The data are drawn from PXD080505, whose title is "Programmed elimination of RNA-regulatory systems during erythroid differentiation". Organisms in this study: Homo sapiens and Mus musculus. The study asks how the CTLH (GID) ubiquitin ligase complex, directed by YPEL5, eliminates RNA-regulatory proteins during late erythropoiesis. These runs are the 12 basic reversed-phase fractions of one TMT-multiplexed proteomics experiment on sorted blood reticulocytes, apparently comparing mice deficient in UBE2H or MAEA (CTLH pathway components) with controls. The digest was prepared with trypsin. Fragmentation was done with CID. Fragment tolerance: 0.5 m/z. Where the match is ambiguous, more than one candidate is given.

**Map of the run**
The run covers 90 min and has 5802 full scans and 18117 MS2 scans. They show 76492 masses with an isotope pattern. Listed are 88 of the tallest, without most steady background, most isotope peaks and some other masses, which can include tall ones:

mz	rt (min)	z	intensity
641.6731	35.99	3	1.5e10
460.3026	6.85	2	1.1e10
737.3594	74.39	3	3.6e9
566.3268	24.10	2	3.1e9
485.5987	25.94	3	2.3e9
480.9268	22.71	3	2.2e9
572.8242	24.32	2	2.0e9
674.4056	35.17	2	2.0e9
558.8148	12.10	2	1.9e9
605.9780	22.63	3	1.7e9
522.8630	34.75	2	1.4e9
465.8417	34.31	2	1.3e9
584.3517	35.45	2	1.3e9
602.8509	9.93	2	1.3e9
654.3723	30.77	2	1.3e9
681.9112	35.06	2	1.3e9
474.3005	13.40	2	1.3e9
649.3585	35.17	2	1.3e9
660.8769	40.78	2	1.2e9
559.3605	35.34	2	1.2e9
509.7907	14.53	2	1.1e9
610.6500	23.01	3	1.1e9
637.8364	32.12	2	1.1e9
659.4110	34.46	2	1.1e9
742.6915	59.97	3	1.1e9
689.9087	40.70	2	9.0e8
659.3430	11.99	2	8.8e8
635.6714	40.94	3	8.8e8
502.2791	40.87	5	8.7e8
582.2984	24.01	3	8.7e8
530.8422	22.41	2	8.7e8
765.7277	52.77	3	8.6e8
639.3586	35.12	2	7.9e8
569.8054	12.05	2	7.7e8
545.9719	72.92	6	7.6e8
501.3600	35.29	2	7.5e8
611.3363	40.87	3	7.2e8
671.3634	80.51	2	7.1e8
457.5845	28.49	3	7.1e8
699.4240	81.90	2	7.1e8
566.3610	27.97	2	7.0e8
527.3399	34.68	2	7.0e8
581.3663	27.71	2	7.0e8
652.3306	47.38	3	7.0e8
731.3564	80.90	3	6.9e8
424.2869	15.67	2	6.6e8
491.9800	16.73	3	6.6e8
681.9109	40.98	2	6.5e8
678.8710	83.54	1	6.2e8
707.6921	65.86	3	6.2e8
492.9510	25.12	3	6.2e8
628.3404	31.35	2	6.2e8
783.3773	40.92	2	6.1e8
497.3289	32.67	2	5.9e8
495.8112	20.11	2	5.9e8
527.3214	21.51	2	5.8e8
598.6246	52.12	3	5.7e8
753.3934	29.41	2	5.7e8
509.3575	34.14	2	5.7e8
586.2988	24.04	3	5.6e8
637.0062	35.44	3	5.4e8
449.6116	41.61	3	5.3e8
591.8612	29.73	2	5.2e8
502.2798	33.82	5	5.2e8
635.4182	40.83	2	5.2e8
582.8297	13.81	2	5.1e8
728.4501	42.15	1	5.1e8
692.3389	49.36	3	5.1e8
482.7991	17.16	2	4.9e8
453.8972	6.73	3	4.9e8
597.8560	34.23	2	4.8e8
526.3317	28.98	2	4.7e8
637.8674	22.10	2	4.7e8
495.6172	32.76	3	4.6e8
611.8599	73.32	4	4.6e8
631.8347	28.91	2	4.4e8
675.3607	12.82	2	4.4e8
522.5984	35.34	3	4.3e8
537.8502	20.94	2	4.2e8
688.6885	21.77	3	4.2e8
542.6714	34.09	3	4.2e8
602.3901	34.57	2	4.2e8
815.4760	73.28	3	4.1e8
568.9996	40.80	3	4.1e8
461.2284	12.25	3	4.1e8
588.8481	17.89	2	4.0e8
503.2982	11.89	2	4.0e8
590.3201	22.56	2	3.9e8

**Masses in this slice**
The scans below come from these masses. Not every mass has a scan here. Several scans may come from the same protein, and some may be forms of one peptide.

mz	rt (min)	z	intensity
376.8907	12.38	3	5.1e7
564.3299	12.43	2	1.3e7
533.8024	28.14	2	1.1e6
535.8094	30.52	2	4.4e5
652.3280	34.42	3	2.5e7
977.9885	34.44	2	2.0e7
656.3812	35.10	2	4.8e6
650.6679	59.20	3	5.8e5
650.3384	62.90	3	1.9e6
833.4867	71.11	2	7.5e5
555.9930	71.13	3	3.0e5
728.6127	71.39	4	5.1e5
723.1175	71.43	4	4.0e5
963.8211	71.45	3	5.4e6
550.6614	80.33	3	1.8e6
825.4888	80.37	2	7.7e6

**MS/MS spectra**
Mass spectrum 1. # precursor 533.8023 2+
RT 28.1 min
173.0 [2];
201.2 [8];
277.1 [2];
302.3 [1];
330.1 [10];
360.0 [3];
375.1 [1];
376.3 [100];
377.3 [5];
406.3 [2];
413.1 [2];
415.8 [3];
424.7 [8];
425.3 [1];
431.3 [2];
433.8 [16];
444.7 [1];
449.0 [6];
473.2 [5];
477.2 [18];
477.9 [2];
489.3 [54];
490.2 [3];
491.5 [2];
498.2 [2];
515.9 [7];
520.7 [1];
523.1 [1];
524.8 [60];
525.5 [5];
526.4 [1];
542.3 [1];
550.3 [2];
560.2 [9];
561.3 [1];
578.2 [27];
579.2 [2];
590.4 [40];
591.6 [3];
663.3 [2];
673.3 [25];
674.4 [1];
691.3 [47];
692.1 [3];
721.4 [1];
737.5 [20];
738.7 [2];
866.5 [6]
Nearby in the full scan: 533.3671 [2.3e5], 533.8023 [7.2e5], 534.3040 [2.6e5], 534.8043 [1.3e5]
Candidate sequences:
  AEEFTLK[TMT6plex]: almost certain
Source protein: Ubiquitin/ISG15-conjugating enzyme E2 L6 (Ube2l6, Q9QZU9)
Labelled peaks: 376.3 y1 | 524.8 parent-H2O^2+ | 489.3 y2 | 691.3 b6 | 590.4 y3 | 578.2 b5 | 673.3 b6-H2O | 737.5 y4 | 477.2 b4 | 433.8 y5^2+ | 330.1 b3 | 560.2 b5-H2O | 201.2 b2 | 866.5 y5 | 377.3 y1 13C | 490.2 y2 13C | 591.6 y3 13C | 550.3 a5 | 663.3 a6 | 579.2 b5 13C | 561.3 b5-H2O 13C | 674.4 b6-H2O 13C

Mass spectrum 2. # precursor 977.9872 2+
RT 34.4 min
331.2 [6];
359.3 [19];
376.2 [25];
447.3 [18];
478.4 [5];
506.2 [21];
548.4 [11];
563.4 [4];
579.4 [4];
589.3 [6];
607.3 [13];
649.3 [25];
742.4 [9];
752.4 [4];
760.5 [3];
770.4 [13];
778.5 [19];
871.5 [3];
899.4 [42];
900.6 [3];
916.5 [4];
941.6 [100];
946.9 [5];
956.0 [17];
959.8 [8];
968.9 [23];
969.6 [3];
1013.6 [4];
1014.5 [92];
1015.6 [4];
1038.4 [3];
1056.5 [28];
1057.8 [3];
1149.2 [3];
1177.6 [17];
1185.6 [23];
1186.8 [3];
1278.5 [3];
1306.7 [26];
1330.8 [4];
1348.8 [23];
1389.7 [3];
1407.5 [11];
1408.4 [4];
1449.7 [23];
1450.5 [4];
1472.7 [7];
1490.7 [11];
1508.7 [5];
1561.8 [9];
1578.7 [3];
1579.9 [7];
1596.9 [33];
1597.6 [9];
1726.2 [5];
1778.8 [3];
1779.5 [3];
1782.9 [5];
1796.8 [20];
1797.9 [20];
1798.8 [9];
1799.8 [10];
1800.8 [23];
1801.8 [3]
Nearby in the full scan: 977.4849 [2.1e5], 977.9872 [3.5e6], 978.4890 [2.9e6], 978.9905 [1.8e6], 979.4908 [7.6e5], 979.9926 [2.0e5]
Candidate sequences:
  [TMT6plex]-EFTYEDYETTAK[TMT6plex]: almost certain
Source protein: Purine nucleoside phosphorylase (Pnp, P23492)
Labelled peaks: 941.6 y6 | 1014.5 b6 | 899.4 b5 | 1596.9 y11 | 1056.5 y7 | 1306.7 b8 | 376.2 y1 | 649.3 y4 | 1348.8 y9 | 968.9 parent-H2O^2+ | 1449.7 y10 | 1185.6 y8 | 506.2 b2 | 778.5 y5 | 359.3 b1 or y1-NH3 | 447.3 y2 | 1177.6 b7 | 607.3 b3 | 770.4 b4 | 1490.7 b10-H2O | 1407.5 b9 | 548.4 y3 | 742.4 a4 | 1561.8 b11-H2O | 331.2 a1 | 589.3 b3-H2O | 478.4 a2 | 1508.7 b10 | 1408.4 b9 13C | 579.4 a3 | 1015.6 b6 13C | 752.4 b4-H2O | 1330.8 y9-H2O | 1578.7 y11-H2O | 1389.7 b9-H2O | 1278.5 a8 | 900.6 b5 13C | 871.5 a5 | 760.5 y5-H2O

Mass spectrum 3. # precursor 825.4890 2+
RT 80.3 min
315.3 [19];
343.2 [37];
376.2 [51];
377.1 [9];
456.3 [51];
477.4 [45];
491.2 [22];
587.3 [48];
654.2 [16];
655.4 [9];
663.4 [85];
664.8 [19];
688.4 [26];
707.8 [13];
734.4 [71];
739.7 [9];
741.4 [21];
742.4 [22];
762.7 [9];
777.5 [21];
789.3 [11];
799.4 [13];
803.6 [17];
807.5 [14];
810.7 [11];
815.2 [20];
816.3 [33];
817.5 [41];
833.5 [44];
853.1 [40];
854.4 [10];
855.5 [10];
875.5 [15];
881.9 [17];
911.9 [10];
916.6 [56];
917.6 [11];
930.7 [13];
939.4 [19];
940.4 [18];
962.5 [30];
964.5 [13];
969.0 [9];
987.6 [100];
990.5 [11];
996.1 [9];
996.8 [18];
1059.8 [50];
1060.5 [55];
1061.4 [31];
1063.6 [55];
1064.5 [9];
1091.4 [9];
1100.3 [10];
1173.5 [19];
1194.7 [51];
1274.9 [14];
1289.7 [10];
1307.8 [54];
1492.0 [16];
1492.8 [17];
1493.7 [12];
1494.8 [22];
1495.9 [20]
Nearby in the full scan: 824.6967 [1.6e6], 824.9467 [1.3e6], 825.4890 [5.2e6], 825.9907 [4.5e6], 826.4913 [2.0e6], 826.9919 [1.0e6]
Candidate sequences:
  [TMT6plex]-LLMTEVAWTK[TMT6plex]: almost certain
Source protein: Insulin-degrading enzyme (Ide, Q9JHR7)
Labelled peaks: 987.6 b7 | 663.4 y3 | 734.4 y4 | 916.6 b6 | 1063.6 y7 | 1307.8 y9 | 456.3 b2 | 376.2 y1 | 1194.7 y8 | 587.3 b3 | 477.4 y2 | 833.5 y5 | 817.5 b5 | 343.2 b1 | 816.3 parent-H2O^2+ | 962.5 y6 | 688.4 b4 | 1173.5 b8 | 315.3 a1 | 799.4 b5-H2O | 917.6 b6 13C | 1289.7 y9-H2O | 377.1 y1 13C | 1064.5 y7 13C

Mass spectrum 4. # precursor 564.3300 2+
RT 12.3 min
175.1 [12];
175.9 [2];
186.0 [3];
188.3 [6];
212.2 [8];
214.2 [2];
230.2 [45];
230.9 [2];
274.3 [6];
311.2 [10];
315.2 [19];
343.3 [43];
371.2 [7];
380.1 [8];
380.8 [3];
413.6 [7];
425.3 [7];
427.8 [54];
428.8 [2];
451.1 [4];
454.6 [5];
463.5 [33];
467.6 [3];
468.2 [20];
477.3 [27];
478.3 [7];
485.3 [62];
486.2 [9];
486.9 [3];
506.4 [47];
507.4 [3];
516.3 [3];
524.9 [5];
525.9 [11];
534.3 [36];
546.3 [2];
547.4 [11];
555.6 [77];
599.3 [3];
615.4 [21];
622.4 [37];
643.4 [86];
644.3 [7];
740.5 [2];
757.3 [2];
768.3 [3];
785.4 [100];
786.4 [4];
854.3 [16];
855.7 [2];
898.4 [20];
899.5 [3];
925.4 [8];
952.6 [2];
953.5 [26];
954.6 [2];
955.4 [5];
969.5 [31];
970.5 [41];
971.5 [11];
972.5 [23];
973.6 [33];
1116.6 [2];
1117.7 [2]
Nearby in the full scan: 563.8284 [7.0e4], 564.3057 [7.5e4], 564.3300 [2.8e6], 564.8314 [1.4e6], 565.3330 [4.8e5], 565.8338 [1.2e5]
Candidate sequences:
  [TMT6plex]-IYHPNVR: almost certain
Source protein: Ubiquitin/ISG15-conjugating enzyme E2 L6 (Ube2l6, Q9QZU9)
Labelled peaks: 785.4 y6 | 643.4 b3 | 555.6 parent-H2O^2+ | 485.3 y4 | 427.8 b5^2+ | 506.4 b2 | 343.3 b1 | 622.4 y5 | 477.3 b6^2+ | 953.5 b6 | 615.4 a3 | 468.2 y4-NH3 | 315.2 a1 | 854.3 b5 | 175.1 y1 | 486.2 y4 13C | 925.4 a6 | 371.2 y3-NH3 | 644.3 b3 13C | 274.3 y2 | 786.4 y6 13C | 768.3 y6-NH3 | 507.4 b2 13C | 954.6 b6 13C | 740.5 b4

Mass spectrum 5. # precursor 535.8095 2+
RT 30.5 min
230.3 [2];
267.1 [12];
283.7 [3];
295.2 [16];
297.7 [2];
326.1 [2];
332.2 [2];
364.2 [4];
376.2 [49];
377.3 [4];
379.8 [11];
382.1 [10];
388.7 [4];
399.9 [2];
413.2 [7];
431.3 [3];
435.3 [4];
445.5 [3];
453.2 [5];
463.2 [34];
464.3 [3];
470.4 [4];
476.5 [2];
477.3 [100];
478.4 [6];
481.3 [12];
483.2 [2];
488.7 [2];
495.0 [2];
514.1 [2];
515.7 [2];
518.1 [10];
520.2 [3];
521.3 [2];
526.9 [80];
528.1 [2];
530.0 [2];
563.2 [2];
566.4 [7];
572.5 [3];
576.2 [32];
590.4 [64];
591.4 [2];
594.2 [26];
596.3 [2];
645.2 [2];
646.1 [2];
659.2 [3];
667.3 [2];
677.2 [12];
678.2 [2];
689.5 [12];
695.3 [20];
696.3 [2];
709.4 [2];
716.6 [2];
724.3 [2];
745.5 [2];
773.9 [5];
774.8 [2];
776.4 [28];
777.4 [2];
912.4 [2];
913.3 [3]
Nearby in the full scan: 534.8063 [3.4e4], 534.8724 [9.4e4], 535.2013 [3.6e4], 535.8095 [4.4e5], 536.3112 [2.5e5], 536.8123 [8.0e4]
Candidate sequences:
  MYSVLTK[TMT6plex]: almost certain
Source protein: Rab3 GTPase-activating protein catalytic subunit (Rab3gap1, Q80UJ7)
Labelled peaks: 477.3 y2 | 526.9 parent-H2O^2+ | 590.4 y3 | 376.2 y1 | 463.2 b4-H2O | 576.2 b5-H2O | 776.4 y5 | 594.2 b5 | 695.3 b6 | 295.2 b2 | 677.2 b6-H2O | 689.5 y4 | 267.1 a2 | 481.3 b4 | 379.8 y5-H2O^2+ | 382.1 b3 | 478.4 y2 13C | 453.2 a4 | 470.4 y6^2+ | 364.2 b3-H2O | 377.3 y1 13C | 464.3 b4-H2O 13C | 678.2 b6-H2O 13C | 777.4 y5 13C | 591.4 y3 13C | 696.3 b6 13C

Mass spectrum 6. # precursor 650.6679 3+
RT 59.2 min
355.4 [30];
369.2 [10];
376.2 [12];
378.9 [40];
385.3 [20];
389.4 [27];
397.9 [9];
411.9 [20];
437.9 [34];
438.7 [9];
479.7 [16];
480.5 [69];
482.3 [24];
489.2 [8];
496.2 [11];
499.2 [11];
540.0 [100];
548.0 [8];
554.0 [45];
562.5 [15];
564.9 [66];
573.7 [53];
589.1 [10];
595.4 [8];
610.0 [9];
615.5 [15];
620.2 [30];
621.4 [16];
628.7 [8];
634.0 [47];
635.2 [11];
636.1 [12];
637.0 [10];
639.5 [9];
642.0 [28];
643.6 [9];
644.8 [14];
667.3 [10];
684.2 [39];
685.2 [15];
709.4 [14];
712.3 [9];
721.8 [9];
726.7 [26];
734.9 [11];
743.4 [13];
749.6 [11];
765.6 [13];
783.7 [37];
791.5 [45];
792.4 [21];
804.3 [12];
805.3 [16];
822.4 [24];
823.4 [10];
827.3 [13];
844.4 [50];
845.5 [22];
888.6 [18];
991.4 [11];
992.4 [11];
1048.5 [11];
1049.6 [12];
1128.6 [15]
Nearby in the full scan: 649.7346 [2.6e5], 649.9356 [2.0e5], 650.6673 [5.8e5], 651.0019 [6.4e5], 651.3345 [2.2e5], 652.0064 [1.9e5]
Candidate sequences: unknown

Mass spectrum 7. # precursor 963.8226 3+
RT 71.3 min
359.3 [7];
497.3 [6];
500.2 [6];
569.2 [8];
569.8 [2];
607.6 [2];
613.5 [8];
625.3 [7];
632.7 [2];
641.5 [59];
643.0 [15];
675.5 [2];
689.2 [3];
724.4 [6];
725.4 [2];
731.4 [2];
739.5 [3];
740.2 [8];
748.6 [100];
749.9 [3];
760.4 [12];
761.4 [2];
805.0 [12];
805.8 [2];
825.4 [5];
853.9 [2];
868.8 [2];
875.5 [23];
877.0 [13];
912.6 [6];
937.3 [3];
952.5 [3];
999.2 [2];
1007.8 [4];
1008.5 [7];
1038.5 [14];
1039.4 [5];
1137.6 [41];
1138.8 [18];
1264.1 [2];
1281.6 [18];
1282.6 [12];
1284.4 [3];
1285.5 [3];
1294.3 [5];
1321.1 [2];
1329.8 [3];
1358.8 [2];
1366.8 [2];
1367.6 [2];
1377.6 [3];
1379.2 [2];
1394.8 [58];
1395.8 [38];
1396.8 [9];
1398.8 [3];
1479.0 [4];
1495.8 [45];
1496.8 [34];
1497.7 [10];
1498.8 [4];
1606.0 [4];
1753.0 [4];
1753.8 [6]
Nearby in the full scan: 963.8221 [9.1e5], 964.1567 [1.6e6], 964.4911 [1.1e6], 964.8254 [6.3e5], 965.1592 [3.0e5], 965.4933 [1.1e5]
Candidate sequences:
  [TMT6plex]-AAQIFDYNEIPNFPQSTVQGHAGR: almost certain
Source protein: a variant or close relative of Purine nucleoside phosphorylase (Pnp, P23492)
Labelled peaks: 748.6 y14^2+ | 641.5 b9^2+ | 1394.8 b10 | 1495.8 y14 | 1137.6 y11 | 1395.8 b10 13C | 1496.8 y14 13C | 875.5 b6 | 1281.6 b9 | 643.0 y12^2+ | 1038.5 b7 | 877.0 b13^2+ | 805.0 y15^2+ | 1282.6 b9 13C | 760.4 b5 | 569.2 y11^2+ | 613.5 b4 | 625.3 y6 | 497.3 y5 | 912.6 y9 | 724.4 y7 | 1753.8 b13 13C | 500.2 b3 | 1039.4 b7 13C | 1294.3 b21^2+ | 825.4 y8 | 1753.0 b13 | 1606.0 b12 | 1329.8 b22^2+ | 1398.8 y13 | 739.5 y14-H2O^2+ | 1377.6 b10-NH3 | 761.4 b5 13C | 725.4 y7 13C

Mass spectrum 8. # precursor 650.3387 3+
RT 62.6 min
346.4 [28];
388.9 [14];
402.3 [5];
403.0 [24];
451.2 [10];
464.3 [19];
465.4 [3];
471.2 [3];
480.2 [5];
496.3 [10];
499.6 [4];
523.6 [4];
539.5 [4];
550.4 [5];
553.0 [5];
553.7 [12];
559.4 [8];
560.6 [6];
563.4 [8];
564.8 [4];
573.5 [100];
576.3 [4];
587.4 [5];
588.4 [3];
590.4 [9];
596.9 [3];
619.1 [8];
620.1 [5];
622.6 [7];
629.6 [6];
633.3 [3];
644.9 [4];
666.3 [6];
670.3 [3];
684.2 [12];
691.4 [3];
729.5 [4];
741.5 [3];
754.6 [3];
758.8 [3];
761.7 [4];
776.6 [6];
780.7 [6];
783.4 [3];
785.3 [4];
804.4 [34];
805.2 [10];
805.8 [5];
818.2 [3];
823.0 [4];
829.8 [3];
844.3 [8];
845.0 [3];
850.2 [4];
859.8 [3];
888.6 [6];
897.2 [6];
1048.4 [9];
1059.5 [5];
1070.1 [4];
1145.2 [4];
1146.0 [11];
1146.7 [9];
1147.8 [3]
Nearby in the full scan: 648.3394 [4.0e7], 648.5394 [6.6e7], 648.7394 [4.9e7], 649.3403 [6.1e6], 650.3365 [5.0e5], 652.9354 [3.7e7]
Candidate sequences:
  [TMT6plex]-D[Dehydrated]HINLPGFC[Carbamidomethyl]GQNPLR: highly likely
Source protein: Purine nucleoside phosphorylase (Pnp, P23492)
Labelled peaks: 573.5 y10^2+ | 804.4 b5 | 346.4 b4^2+ | 403.0 b5^2+ | 464.3 b2 | 684.2 y6 | 553.7 b8^2+ | 496.3 y8^2+ | 451.2 b6^2+ | 805.2 b5 13C | 1048.4 y9 | 559.4 b3-H2O | 844.3 y7 | 666.3 y6-H2O | 633.3 b9^2+ | 691.4 b4 | 465.4 b2 13C

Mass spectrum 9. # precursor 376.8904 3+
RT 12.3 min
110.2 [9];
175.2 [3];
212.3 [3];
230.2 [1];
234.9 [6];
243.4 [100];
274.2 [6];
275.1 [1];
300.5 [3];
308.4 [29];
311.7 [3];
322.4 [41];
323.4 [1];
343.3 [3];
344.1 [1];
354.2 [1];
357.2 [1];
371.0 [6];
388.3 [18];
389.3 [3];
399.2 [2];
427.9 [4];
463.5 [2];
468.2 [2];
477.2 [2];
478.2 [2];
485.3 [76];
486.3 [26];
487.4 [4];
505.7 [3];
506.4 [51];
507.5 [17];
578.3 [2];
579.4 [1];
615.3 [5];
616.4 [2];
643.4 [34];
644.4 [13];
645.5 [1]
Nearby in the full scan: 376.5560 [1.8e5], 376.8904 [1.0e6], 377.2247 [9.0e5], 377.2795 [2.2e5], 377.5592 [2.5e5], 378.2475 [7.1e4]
Candidate sequences:
  [TMT6plex]-IYHPNVR as its M+1 isotope: almost certain
Source protein: Ubiquitin/ISG15-conjugating enzyme E2 L6 (Ube2l6, Q9QZU9)
Labelled peaks: 243.4 y4^2+ | 485.3 y4 | 506.4 b2 | 322.4 b3^2+ | 643.4 b3 | 486.3 y4 13C | 388.3 y3 | 507.5 b2 13C | 644.4 b3 13C | 110.2 imm. H | 274.2 y2 | 615.3 a3 | 427.9 b5^2+ | 343.3 b1 | 311.7 y5^2+ | 389.3 y3 13C | 175.2 y1

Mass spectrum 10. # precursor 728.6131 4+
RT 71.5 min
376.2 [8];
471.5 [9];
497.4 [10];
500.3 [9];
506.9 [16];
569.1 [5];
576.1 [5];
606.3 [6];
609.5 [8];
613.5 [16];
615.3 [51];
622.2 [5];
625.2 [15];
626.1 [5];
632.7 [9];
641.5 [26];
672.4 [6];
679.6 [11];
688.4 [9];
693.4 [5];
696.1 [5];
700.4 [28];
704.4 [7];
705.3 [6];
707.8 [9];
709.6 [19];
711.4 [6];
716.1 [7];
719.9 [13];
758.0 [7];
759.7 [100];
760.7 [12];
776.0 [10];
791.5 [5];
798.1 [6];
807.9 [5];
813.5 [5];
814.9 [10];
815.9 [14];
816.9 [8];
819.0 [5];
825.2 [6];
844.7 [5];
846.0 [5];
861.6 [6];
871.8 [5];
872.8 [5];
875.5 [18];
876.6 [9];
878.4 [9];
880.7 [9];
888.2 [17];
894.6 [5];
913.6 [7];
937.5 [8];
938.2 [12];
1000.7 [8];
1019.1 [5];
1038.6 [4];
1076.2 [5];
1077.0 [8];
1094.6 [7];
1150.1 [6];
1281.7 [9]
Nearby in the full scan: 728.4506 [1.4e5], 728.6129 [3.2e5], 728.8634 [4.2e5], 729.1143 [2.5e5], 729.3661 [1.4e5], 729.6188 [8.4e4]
Candidate sequences: none found

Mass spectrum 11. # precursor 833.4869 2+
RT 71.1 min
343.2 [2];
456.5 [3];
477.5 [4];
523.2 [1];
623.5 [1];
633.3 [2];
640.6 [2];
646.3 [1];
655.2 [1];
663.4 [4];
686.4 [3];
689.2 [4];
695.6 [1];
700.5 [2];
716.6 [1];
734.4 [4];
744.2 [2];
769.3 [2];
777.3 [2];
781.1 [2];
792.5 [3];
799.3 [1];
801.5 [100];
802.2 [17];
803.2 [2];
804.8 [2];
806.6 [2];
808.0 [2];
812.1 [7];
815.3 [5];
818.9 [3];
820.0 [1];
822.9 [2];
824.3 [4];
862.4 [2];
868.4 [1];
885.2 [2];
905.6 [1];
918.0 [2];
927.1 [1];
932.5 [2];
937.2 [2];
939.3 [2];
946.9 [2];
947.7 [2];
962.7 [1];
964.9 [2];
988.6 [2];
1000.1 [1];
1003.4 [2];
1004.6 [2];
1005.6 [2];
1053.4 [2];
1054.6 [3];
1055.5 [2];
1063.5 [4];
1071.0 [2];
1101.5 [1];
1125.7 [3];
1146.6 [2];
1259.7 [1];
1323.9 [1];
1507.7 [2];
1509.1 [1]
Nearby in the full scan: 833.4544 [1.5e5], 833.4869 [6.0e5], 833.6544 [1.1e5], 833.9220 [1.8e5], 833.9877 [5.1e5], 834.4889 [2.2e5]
Against scan 3, the neutral mass is about 16.00 Da heavier. Shared peaks include scan 3's b1, y2, y3, y4 and y7. Moved by the same mass: that scan's b6 to 932.5.
Candidate sequences:
  [TMT6plex]-LLM[Oxidation]TEVAWTK[TMT6plex]: highly likely
Source protein: Insulin-degrading enzyme (Ide, Q9JHR7)
Labelled peaks: 663.4 y3 | 477.5 y2 | 734.4 y4 | 1063.5 y7 | 686.4 b4-H2O | 343.2 b1 | 932.5 b6

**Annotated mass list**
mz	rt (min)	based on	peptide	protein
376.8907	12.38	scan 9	[TMT6plex]-IYHPNVR as its M+1 isotope	Ube2l6
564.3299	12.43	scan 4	[TMT6plex]-IYHPNVR	Ube2l6
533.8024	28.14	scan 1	AEEFTLK[TMT6plex]	Ube2l6
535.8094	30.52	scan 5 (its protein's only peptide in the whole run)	MYSVLTK[TMT6plex]	Rab3gap1 (rests on one peptide)
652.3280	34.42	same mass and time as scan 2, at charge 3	[TMT6plex]-EFTYEDYETTAK[TMT6plex]	Pnp
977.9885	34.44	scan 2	[TMT6plex]-EFTYEDYETTAK[TMT6plex]	Pnp
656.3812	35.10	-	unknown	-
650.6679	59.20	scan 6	unknown	-
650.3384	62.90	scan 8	[TMT6plex]-D[Dehydrated]HINLPGFC[Carbamidomethyl]GQNPLR	Pnp
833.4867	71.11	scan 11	[TMT6plex]-LLM[Oxidation]TEVAWTK[TMT6plex]	Ide
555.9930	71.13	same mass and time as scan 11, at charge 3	[TMT6plex]-LLM[Oxidation]TEVAWTK[TMT6plex]	Ide
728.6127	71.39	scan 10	unknown	-
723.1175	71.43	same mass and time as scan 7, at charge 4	[TMT6plex]-AAQIFDYNEIPNFPQSTVQGHAGR	a variant or close relative of Pnp
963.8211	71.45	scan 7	[TMT6plex]-AAQIFDYNEIPNFPQSTVQGHAGR	a variant or close relative of Pnp
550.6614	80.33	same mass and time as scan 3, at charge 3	[TMT6plex]-LLMTEVAWTK[TMT6plex]	Ide
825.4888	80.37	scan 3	[TMT6plex]-LLMTEVAWTK[TMT6plex]	Ide

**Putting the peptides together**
- Scans 1, 4 and 9: 2 peptides of Ubiquitin/ISG15-conjugating enzyme E2 L6 (Ube2l6, Q9QZU9). These scans cover residues 74-80 and 140-146 of its 153 residues.
- Scans 2, 7 and 8: 3 peptides of Purine nucleoside phosphorylase (Pnp, P23492) or of its close relatives.